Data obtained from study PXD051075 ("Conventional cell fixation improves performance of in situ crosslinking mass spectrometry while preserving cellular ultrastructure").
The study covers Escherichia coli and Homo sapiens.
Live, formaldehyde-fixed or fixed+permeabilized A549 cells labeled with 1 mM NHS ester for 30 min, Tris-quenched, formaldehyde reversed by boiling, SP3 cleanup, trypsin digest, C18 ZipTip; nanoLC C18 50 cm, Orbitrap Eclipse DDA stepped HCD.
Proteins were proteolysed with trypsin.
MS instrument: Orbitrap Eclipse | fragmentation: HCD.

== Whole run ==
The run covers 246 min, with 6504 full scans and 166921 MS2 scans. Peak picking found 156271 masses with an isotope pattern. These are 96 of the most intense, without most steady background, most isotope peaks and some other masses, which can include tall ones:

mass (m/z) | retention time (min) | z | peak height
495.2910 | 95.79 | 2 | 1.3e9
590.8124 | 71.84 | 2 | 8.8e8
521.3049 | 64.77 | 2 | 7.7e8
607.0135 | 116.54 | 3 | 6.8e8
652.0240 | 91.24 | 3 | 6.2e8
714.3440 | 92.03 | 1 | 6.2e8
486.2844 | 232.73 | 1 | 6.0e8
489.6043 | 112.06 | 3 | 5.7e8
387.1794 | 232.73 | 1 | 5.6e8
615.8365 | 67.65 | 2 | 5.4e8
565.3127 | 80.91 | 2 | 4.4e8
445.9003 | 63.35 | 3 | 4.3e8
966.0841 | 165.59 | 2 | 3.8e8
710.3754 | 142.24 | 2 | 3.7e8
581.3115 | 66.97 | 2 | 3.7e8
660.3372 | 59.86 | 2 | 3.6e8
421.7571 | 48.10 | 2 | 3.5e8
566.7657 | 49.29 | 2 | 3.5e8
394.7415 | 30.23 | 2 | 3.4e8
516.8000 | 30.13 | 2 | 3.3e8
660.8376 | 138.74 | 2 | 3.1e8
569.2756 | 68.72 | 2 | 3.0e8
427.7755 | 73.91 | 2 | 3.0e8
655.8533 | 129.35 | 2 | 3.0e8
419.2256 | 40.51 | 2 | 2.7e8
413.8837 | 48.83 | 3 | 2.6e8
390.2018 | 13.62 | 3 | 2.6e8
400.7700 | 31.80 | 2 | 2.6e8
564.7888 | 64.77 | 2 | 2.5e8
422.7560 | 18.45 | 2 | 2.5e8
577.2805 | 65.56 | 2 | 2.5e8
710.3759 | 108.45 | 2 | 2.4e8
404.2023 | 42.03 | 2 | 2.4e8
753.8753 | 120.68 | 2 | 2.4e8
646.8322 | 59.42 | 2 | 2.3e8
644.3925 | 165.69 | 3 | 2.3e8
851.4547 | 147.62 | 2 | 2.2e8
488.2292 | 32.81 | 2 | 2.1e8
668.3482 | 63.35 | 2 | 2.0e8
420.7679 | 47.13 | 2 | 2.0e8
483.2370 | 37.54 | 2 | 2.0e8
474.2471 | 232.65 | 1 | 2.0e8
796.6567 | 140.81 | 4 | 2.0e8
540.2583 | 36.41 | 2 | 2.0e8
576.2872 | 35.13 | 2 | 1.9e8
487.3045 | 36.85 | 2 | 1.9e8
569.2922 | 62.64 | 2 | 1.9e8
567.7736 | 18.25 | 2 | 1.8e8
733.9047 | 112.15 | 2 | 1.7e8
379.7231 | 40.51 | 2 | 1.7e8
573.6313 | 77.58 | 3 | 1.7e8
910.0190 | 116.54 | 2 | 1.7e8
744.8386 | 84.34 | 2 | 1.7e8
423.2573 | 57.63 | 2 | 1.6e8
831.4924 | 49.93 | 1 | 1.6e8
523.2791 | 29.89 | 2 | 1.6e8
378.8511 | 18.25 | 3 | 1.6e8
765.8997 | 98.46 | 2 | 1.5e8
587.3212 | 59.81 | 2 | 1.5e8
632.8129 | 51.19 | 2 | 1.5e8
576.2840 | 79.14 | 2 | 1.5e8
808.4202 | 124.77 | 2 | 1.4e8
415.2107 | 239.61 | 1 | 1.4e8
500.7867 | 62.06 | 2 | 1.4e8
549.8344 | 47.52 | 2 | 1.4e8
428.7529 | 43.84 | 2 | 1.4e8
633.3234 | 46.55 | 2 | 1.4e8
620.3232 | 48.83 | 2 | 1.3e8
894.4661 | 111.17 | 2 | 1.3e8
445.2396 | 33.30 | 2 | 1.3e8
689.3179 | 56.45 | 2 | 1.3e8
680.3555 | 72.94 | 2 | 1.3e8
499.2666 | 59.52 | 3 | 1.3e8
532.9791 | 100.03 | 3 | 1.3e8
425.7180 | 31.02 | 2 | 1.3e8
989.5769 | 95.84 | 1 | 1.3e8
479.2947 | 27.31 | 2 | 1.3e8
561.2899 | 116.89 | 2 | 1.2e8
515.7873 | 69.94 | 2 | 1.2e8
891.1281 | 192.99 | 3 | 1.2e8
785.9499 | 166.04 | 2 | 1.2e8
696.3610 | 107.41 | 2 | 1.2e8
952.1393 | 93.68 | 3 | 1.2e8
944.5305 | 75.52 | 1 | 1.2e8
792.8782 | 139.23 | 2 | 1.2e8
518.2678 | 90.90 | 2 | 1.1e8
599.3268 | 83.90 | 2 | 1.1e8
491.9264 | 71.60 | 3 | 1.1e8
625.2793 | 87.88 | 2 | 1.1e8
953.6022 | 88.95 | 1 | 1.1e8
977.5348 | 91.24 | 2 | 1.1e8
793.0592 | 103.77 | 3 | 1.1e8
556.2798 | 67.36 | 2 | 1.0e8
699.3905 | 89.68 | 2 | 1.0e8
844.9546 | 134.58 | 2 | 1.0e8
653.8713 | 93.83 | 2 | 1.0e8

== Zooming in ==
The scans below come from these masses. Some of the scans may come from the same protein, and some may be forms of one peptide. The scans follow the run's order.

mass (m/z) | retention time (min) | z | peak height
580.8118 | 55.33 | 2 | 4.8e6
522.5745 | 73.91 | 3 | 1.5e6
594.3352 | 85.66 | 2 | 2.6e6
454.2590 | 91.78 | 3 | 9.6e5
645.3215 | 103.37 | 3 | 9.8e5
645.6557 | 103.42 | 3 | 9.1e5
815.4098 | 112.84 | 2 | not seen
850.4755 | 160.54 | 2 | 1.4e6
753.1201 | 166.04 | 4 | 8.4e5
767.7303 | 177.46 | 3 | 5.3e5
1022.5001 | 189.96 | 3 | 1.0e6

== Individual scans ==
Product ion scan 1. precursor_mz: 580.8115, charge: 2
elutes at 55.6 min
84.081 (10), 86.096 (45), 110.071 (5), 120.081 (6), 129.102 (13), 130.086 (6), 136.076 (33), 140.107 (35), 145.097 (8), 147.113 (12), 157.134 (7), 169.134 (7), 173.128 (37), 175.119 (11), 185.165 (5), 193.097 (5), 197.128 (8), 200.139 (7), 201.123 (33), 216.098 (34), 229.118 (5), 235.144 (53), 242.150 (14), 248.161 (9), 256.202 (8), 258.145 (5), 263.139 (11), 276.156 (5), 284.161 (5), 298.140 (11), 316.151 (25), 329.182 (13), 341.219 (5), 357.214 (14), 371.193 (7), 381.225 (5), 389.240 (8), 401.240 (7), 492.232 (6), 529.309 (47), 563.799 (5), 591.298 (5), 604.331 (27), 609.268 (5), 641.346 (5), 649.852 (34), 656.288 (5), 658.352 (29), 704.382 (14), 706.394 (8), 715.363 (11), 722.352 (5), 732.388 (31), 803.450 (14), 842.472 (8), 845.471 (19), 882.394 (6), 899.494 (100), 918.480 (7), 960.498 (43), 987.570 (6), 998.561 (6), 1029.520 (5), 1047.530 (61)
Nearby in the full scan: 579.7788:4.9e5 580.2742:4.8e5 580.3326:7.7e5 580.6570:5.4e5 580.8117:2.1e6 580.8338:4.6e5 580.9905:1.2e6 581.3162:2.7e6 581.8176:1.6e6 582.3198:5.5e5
Annotated peaks: 147.113 [y1 +K], 276.156 [y2 +E], 389.240 [y3 +L], 604.331 [y5 +SQ], 732.388 [y6 +Q], 845.471 [y7 +I], 960.498 [y8 +D], 1047.530 [y9 +S], 201.123 [b2 +IS], 316.151 [b3 +D], 129.102 [y1-H2O], 130.086 [y1-NH3], 258.145 [y2-H2O], 715.363 [y6-NH3], 1029.520 [y9-H2O], 298.140 [b3-H2O], 173.128 [a2], 329.182 [int(IQS)], 371.193 [int(QLE)], 84.081 [Imm-K-NH3], 86.096 [Imm-L/I]
Proposed sequence: ISDIQSQLEK
Conf.: secure, 99%
Source protein: ATP-dependent RNA helicase DDX18 (DDX18, Q9NVP1)

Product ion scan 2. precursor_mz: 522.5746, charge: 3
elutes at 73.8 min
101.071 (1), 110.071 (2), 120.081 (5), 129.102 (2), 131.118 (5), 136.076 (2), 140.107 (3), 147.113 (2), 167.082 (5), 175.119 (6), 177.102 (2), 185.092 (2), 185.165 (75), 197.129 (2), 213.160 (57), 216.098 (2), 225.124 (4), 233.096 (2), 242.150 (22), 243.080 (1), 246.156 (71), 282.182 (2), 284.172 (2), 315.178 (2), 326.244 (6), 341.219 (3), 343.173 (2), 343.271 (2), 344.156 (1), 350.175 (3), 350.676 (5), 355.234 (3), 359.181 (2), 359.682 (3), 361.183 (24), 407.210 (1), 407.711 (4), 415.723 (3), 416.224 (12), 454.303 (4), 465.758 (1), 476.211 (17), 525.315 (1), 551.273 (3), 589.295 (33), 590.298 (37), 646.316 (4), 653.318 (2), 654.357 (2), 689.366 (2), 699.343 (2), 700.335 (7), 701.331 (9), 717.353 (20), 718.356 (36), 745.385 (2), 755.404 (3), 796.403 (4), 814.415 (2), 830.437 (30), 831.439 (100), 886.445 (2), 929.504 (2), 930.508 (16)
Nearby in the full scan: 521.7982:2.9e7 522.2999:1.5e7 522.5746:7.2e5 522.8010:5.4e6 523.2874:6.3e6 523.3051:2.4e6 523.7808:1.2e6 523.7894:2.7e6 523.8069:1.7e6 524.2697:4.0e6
Annotated peaks: 147.113 [y1 +K], 284.172 [y2 +H], 525.315 [y4 +IQ], 654.357 [y5 +E], 755.404 [y6 +T], 886.445 [y7 +M], 551.273 [y9^2 +TN], 653.318 [y11^2 +GF], 129.102 [y1-H2O], 243.080 [b2-H2O], 233.096 [a2], 101.071 [Imm-Q], 110.071 [Imm-H], 120.081 [Imm-F]
Proposed sequence: EMGFTNMTEIQHK
Conf.: probable, 90%
Source protein: ATP-dependent RNA helicase DDX18 (DDX18, Q9NVP1)

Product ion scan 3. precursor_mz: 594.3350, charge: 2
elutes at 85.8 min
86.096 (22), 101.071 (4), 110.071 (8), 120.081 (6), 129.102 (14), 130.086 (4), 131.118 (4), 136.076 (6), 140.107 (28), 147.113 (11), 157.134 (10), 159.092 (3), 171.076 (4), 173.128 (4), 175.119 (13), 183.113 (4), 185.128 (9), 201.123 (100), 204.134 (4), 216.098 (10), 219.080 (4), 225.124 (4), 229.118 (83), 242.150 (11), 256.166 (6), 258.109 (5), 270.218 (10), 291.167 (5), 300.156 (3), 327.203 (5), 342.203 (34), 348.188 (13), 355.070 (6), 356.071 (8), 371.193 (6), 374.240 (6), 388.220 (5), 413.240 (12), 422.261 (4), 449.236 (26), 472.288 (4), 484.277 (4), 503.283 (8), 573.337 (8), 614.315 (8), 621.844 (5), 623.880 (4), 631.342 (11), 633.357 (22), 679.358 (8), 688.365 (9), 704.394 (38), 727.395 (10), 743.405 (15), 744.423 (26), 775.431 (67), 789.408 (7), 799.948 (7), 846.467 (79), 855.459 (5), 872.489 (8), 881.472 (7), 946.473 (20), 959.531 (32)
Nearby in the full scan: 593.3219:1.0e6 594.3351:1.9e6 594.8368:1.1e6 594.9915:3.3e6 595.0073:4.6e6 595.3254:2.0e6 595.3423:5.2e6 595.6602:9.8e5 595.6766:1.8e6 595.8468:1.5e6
Annotated peaks: 147.113 [y1 +K], 204.134 [y2 +G], 291.167 [y3 +S], 348.188 [y4 +G], 449.236 [y5 +T], 633.357 [y6 +K[Propionyl]], 704.394 [y7 +A], 775.431 [y8 +A], 388.220 [y8^2], 846.467 [y9 +A], 229.118 [b2 +DL], 342.203 [b3 +L], 413.240 [b4 +A], 484.277 [b5 +A], 129.102 [y1-H2O], 130.086 [y1-NH3], 201.123 [a2], 157.134 [int(LA-CO)], 185.128 [int(LA)], 256.166 [int(AK[Propionyl])], 327.203 [int(AAK[Propionyl])], 86.096 [Imm-L/I]
Proposed sequence: DLLAAAK[Propionyl]TGSGK
Conf.: probable, 90%
Source protein: ATP-dependent RNA helicase DDX18 (DDX18, Q9NVP1)

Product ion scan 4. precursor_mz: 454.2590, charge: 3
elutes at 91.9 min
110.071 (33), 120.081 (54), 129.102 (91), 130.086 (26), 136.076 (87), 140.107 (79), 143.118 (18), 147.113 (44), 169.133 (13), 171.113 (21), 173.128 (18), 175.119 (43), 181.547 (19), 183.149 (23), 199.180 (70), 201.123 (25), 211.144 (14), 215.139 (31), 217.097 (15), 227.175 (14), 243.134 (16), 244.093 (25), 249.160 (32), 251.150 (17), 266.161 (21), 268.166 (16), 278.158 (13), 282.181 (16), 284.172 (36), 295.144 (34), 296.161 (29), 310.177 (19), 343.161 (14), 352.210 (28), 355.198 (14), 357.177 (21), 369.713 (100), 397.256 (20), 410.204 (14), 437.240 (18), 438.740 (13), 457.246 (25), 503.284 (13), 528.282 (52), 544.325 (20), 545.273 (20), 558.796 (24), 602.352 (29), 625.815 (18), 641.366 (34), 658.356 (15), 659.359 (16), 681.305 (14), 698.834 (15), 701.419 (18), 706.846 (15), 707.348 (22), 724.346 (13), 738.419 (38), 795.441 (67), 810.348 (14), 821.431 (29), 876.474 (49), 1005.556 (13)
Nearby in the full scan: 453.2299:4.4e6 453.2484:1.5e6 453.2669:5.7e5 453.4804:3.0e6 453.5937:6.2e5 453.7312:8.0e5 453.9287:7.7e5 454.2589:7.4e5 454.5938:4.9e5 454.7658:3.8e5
Annotated peaks: 147.113 [y1 +K], 284.172 [y2 +H], 397.256 [y3 +L], 544.325 [y4 +F], 821.431 [y6 +NY], 1005.556 [y7 +K[Propionyl]], 503.284 [y7^2], 227.175 [b2 +LI], 129.102 [y1-H2O], 130.086 [y1-NH3], 266.161 [y2-H2O], 558.796 [y8-H2O^2], 199.180 [a2], 110.071 [Imm-H], 120.081 [Imm-F], 136.076 [Imm-Y]
Proposed sequence: LIEK[Propionyl]NYFLHK
Conf.: probable, 90%
Source protein: ATP-dependent RNA helicase DDX18 (DDX18, Q9NVP1)

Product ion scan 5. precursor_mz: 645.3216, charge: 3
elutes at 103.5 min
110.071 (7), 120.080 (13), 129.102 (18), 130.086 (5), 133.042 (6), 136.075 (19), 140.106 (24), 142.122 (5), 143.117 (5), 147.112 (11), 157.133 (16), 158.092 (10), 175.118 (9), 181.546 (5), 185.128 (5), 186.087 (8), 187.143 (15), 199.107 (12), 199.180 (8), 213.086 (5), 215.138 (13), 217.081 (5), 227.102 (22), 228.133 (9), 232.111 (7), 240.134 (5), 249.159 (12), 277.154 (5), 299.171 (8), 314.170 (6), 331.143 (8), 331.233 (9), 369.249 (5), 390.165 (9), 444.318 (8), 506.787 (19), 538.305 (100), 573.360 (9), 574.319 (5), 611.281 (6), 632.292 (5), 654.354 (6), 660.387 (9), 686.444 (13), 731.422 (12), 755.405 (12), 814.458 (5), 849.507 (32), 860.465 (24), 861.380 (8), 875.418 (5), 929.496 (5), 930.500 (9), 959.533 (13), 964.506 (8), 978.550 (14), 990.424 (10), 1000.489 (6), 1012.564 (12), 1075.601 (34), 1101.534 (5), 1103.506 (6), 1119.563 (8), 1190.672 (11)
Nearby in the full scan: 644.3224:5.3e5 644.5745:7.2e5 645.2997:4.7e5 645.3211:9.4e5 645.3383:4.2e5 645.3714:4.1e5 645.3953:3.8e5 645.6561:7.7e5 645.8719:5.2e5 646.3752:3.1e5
Annotated peaks: 147.112 [y1 +K], 654.354 [y5], 755.405 [y6 +T], 1000.489 [y8 +NM], 1101.534 [y9 +T], 875.418 [y14^2], 185.128 [b2 +AI], 369.249 [b3 +K[Propionyl]], 129.102 [y1-H2O], 130.086 [y1-NH3], 632.292 [b11-NH3^2], 157.133 [a2], 110.071 [Imm-H], 120.080 [Imm-F]
Proposed sequence: AIK[Propionyl]EMGFTNMTEIQHK
Conf.: uncertain, 40%
Source protein: ATP-dependent RNA helicase DDX18 (DDX18, Q9NVP1), if the peptide is right

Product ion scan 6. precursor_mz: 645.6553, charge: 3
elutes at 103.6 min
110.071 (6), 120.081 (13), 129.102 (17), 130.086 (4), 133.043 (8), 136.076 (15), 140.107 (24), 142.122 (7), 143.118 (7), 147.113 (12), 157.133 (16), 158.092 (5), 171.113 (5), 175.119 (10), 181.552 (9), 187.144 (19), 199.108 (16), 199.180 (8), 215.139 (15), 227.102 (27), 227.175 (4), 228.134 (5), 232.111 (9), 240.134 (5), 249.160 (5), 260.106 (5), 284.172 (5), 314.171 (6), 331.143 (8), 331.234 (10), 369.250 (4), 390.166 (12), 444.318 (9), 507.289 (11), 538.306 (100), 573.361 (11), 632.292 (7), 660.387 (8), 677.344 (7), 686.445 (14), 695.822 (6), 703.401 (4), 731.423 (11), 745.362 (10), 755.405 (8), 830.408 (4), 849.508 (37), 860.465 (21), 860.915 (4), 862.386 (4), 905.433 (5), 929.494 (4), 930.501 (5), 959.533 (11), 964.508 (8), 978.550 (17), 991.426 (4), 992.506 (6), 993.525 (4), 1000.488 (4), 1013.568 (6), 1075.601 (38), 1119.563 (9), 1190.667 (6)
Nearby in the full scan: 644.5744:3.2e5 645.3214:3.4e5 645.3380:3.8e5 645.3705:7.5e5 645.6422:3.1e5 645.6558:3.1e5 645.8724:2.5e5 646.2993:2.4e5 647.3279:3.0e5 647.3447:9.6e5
Annotated peaks: 147.113 [y1 +K], 284.172 [y2 +H], 755.405 [y6], 1000.488 [y8 +NM], 369.250 [b3 +AIK[Propionyl]], 129.102 [y1-H2O], 130.086 [y1-NH3], 632.292 [b11-NH3^2], 157.133 [a2], 110.071 [Imm-H], 120.081 [Imm-F]
Proposed sequence: AIK[Propionyl]EMGFTNMTEIQHK via the M+1 peak
Conf.: uncertain, 40%
Source protein: ATP-dependent RNA helicase DDX18 (DDX18, Q9NVP1), if the peptide is right

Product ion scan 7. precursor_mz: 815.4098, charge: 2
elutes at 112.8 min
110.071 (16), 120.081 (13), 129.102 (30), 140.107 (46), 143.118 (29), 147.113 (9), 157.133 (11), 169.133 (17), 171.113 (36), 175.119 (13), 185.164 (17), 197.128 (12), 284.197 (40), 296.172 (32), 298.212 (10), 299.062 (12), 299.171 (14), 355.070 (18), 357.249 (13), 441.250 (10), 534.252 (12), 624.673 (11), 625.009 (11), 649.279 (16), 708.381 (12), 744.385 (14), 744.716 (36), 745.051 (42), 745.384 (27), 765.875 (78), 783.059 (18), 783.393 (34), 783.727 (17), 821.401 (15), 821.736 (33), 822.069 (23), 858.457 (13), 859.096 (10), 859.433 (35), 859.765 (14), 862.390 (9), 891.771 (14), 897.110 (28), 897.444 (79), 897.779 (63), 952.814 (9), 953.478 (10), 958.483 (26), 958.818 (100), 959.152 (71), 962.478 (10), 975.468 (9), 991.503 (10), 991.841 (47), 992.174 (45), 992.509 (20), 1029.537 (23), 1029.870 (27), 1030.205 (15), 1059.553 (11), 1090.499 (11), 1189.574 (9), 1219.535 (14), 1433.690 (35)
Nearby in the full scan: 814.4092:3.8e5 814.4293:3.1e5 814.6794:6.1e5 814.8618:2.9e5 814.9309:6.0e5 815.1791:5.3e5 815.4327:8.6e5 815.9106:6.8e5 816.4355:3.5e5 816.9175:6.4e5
Annotated peaks: 147.113 [y1 +K], 534.252 [y5], 649.279 [y6 +N[Deamidated]], 862.390 [y8 +NV], 975.468 [y9 +L], 1090.499 [y10 +D], 1189.574 [y11 +V], 1433.690 [y13 +PF], 765.875 [y14^2 +P], 197.128 [b2 +VP], 441.250 [b4 +PF], 129.102 [y1-H2O], 169.133 [a2], 120.081 [Imm-F]
Proposed sequence: VPPFVDLNVN[Deamidated]SNEGK
Conf.: probable, 95%
Source protein: ATP-dependent RNA helicase DDX18 (DDX18, Q9NVP1)

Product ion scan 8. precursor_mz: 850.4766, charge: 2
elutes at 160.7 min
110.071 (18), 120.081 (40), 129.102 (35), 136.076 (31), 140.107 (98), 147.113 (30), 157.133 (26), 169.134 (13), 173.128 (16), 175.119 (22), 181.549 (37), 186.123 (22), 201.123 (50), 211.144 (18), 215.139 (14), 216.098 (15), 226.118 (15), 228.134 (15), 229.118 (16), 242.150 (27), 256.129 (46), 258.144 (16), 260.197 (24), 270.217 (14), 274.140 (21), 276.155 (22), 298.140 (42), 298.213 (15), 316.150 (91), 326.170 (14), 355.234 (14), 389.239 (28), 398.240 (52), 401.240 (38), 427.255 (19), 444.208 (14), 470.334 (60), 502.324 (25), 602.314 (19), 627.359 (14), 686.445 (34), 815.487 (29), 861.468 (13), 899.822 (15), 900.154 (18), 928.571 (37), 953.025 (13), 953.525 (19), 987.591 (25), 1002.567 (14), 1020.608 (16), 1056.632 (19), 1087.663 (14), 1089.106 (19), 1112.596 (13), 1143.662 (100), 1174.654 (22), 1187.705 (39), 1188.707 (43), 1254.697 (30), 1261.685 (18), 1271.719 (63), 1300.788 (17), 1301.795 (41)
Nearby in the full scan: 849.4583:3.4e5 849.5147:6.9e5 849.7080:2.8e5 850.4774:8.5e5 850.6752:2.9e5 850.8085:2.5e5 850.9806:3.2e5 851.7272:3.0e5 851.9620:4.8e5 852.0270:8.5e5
Relative to scan 1, the neutral mass is about 539.33 Da heavier. The peaks in common include that scan's b2, b3, y1, y2 and y3. Moved by the same mass: scan 1's y5 to 1143.662 (y9 here), y6 to 1271.719 (y10 here).
Annotated peaks: 147.113 [y1 +K], 276.155 [y2 +E], 389.239 [y3 +I], 502.324 [y4 +L], 686.445 [y5 +K[Propionyl]], 815.487 [y6 +E], 928.571 [y7 +L], 1056.632 [y8 +Q], 1143.662 [y9 +S], 1271.719 [y10 +Q], 201.123 [b2 +IS], 316.150 [b3 +D], 129.102 [y1-H2O], 258.144 [y2-H2O], 1254.697 [y10-NH3], 627.359 [y10-H2O^2], 298.140 [b3-H2O], 173.128 [a2], 427.255 [int(LEK[Propionyl])], 444.208 [int(SDIQ)]
Proposed sequence: ISDIQSQLEK[Propionyl]LIEK
Conf.: probable, 90%
Source protein: ATP-dependent RNA helicase DDX18 (DDX18, Q9NVP1)

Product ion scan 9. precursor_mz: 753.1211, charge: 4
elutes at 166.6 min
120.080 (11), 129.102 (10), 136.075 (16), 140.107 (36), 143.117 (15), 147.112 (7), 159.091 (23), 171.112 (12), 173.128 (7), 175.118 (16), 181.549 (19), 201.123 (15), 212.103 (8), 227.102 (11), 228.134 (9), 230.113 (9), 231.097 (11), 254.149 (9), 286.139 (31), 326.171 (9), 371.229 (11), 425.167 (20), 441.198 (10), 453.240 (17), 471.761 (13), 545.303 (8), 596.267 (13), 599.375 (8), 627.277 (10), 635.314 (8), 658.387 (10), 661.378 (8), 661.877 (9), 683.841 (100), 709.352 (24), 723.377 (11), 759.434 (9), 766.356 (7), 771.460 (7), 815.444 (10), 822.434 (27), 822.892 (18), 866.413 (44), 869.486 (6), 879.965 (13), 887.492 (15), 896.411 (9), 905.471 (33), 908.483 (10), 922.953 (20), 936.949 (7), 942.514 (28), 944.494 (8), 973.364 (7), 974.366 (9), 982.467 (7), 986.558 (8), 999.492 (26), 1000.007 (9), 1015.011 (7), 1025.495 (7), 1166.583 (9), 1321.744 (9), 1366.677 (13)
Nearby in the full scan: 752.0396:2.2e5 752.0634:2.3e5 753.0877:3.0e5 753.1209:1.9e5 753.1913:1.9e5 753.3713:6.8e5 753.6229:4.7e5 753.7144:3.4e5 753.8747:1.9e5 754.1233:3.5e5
Annotated peaks: 175.118 [y1 +R], 942.514 [y7], 471.761 [y7^2], 635.314 [y10^2 +PDD], 1366.677 [y11 +P], 683.841 [y11^2], 822.892 [y13^2 +YD], 171.112 [b2 +GL], 286.139 [b3 +D], 1025.495 [b9], 143.117 [a2], 326.171 [int(DIP)], 425.167 [int(DPPD)], 441.198 [int(PEVD)], 627.277 [int(PEVDW)], 136.075 [Imm-Y], 159.091 [Imm-W]
Proposed sequence: GLDIPEVDWIVQYDPPDDPKEYIHR
Conf.: probable, 90%
Source protein: ATP-dependent RNA helicase DDX18 (DDX18, Q9NVP1)

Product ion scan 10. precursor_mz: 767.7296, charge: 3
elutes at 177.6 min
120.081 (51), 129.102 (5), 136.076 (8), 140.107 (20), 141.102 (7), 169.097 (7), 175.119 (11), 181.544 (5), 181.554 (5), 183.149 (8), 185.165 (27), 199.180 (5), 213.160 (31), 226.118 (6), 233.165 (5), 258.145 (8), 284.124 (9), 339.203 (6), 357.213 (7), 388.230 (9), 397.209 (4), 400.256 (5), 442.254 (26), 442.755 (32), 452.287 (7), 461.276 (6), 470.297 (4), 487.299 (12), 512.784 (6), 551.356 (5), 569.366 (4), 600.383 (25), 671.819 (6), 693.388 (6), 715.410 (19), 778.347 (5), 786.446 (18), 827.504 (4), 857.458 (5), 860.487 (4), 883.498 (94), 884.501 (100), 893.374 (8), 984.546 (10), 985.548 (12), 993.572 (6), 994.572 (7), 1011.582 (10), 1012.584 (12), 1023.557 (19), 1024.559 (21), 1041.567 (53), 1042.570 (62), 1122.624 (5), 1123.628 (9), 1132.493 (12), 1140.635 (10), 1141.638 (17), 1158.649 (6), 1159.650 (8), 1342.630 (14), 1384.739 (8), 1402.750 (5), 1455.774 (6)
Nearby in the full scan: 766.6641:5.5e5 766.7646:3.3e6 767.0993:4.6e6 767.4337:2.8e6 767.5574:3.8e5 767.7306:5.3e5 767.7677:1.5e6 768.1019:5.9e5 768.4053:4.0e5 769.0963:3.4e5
Annotated peaks: 1132.493 [y9], 1342.630 [y11 +PL], 671.819 [y11^2], 461.276 [b3 +YLK[Propionyl]], 860.487 [b6 +QSK[Propionyl]], 693.388 [b11^2], 129.102 [y1-H2O], 120.081 [Imm-F], 136.076 [Imm-Y]
Proposed sequence: YLK[Propionyl]QSK[Propionyl]VPLSEFDFSWSK
Conf.: outside chance, 35%
Source protein: ATP-dependent RNA helicase DDX18 (DDX18, Q9NVP1), if the peptide is right

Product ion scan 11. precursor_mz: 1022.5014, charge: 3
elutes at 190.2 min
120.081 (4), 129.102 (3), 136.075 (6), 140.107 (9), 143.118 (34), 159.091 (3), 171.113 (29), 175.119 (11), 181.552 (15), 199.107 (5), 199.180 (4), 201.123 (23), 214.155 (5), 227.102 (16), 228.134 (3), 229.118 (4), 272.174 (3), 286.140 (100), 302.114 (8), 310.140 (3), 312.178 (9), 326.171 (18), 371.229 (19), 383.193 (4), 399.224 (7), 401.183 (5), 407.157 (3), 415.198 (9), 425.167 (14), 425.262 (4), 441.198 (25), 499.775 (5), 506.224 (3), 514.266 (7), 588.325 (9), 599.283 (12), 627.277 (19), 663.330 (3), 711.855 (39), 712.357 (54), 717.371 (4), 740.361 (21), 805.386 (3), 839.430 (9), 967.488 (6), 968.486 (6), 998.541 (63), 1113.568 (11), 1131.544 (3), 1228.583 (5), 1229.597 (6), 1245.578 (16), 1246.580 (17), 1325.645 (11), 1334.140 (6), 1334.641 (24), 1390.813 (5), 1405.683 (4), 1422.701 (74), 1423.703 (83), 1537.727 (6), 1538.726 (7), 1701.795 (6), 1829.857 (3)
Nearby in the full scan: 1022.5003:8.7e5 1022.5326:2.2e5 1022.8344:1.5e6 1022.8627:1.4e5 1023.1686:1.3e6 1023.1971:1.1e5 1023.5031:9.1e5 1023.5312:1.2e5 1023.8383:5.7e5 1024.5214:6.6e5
Against scan 9, the neutral mass is about 56.03 Da heavier. The peaks in common include that scan's b2, b3 and y1. Moved by the same mass, divided by the ion's charge: scan 9's y7 to 998.541, y7^2 to 499.775, y10^2 to 663.330, y11 to 1422.701, y11^2 to 711.855.
Annotated peaks: 175.119 [y1 +R], 312.178 [y2 +H], 425.262 [y3 +I], 588.325 [y4 +Y], 717.371 [y5 +E], 998.541 [y7 +PK[Propionyl]], 499.775 [y7^2], 1113.568 [y8 +D], 1325.645 [y10 +PD], 663.330 [y10^2], 1422.701 [y11 +P], 711.855 [y11^2], 1537.727 [y12 +D], 1334.140 [y21^2], 171.113 [b2 +GL], 286.140 [b3 +D], 399.224 [b4 +I], 1405.683 [y11-NH3], 143.118 [a2], 371.229 [a4], 199.107 [int(PE-CO)], 201.123 [int(LD-CO)], 227.102 [int(PE)], 228.134 [int(VQ)], 229.118 [int(LD)], 302.114 [int(DW)], 310.140 [int(DPP)], 326.171 [int(DIP)], 401.183 [int(VDW)], 407.157 [int(QYD)], 415.198 [int(DWI)], 425.167 [int(DPPD)], 441.198 [int(PEVD)], 506.224 [int(VQYD)], 514.266 [int(VDWI)], 627.277 [int(PEVDW)], 740.361 [int(PEVDWI)], 136.075 [Imm-Y], 159.091 [Imm-W], 712.357 [y11^2 isotope], 1423.703 [y11 isotope], 1538.726 [y12 isotope]
Proposed sequence: GLDIPEVDWIVQYDPPDDPK[Propionyl]EYIHR
Conf.: probable, 90%
Source protein: ATP-dependent RNA helicase DDX18 (DDX18, Q9NVP1)

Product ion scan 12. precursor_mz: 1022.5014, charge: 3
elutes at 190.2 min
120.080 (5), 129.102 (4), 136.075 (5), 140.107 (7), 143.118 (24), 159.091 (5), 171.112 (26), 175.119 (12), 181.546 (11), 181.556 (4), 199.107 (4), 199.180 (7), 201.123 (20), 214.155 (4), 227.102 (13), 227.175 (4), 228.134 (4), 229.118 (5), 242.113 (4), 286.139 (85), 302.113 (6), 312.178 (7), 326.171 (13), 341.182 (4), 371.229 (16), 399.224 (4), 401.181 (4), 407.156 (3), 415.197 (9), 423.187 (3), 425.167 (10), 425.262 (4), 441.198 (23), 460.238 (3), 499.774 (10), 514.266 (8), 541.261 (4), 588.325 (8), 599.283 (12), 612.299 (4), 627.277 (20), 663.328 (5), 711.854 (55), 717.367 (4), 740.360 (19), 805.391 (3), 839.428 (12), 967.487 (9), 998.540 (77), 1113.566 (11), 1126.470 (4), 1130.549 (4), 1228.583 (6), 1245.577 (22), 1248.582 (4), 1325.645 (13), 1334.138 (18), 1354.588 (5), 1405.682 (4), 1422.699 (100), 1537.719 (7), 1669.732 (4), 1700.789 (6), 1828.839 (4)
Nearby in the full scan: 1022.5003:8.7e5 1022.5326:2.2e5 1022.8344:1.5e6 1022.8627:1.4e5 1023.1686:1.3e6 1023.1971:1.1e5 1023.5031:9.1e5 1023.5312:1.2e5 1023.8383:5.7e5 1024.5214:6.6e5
The same precursor as scan 11 and at about the same time. The peaks in common include that scan's y7^2, y8, y10, y10^2, y11, y11^2, y12 and y21^2.
Annotated peaks: 175.119 [y1 +R], 312.178 [y2 +H], 425.262 [y3 +I], 588.325 [y4 +Y], 717.367 [y5 +E], 998.540 [y7 +PK[Propionyl]], 499.774 [y7^2], 1113.566 [y8 +D], 1228.583 [y9 +D], 1325.645 [y10 +P], 663.328 [y10^2], 1422.699 [y11 +P], 711.854 [y11^2], 1537.719 [y12 +D], 1700.789 [y13 +Y], 1828.839 [y14 +Q], 1334.138 [y21^2], 171.112 [b2 +GL], 286.139 [b3 +D], 399.224 [b4 +I], 1405.682 [y11-NH3], 143.118 [a2], 371.229 [a4], 199.107 [int(PE-CO)], 201.123 [int(LD-CO)], 227.102 [int(PE)], 228.134 [int(VQ)], 229.118 [int(LD)], 302.113 [int(DW)], 326.171 [int(DIP)], 401.181 [int(VDW)], 407.156 [int(QYD)], 415.197 [int(DWI)], 425.167 [int(DPPD)], 441.198 [int(PEVD)], 514.266 [int(VDWI)], 627.277 [int(PEVDW)], 740.360 [int(PEVDWI)], 136.075 [Imm-Y], 159.091 [Imm-W]
Proposed sequence: GLDIPEVDWIVQYDPPDDPK[Propionyl]EYIHR
Conf.: probable, 90%
Source protein: ATP-dependent RNA helicase DDX18 (DDX18, Q9NVP1)

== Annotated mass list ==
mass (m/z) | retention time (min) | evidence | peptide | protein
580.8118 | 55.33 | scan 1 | ISDIQSQLEK | DDX18
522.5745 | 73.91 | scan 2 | EMGFTNMTEIQHK | DDX18
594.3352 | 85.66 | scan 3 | DLLAAAK[Propionyl]TGSGK | DDX18
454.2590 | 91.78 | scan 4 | LIEK[Propionyl]NYFLHK | DDX18
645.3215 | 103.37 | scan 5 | AIK[Propionyl]EMGFTNMTEIQHK (only a guess) | DDX18, if the peptide is right
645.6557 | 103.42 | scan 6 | AIK[Propionyl]EMGFTNMTEIQHK via the M+1 peak (only a guess) | DDX18, if the peptide is right
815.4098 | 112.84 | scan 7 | VPPFVDLNVN[Deamidated]SNEGK | DDX18
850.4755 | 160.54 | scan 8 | ISDIQSQLEK[Propionyl]LIEK | DDX18
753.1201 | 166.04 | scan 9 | GLDIPEVDWIVQYDPPDDPKEYIHR | DDX18
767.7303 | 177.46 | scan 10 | YLK[Propionyl]QSK[Propionyl]VPLSEFDFSWSK (only a guess) | DDX18, if the peptide is right
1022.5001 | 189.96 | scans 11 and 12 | GLDIPEVDWIVQYDPPDDPK[Propionyl]EYIHR | DDX18

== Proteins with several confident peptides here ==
- Scans 1, 2, 3, 4, 7, 8, 9, 11 and 12: 7 peptides of ATP-dependent RNA helicase DDX18 (DDX18, Q9NVP1). These scans cover residues 196-208, 218-229, 488-512, 558-577 and 617-631 of its 670 residues. Scans 5, 6 and 10 may belong here too.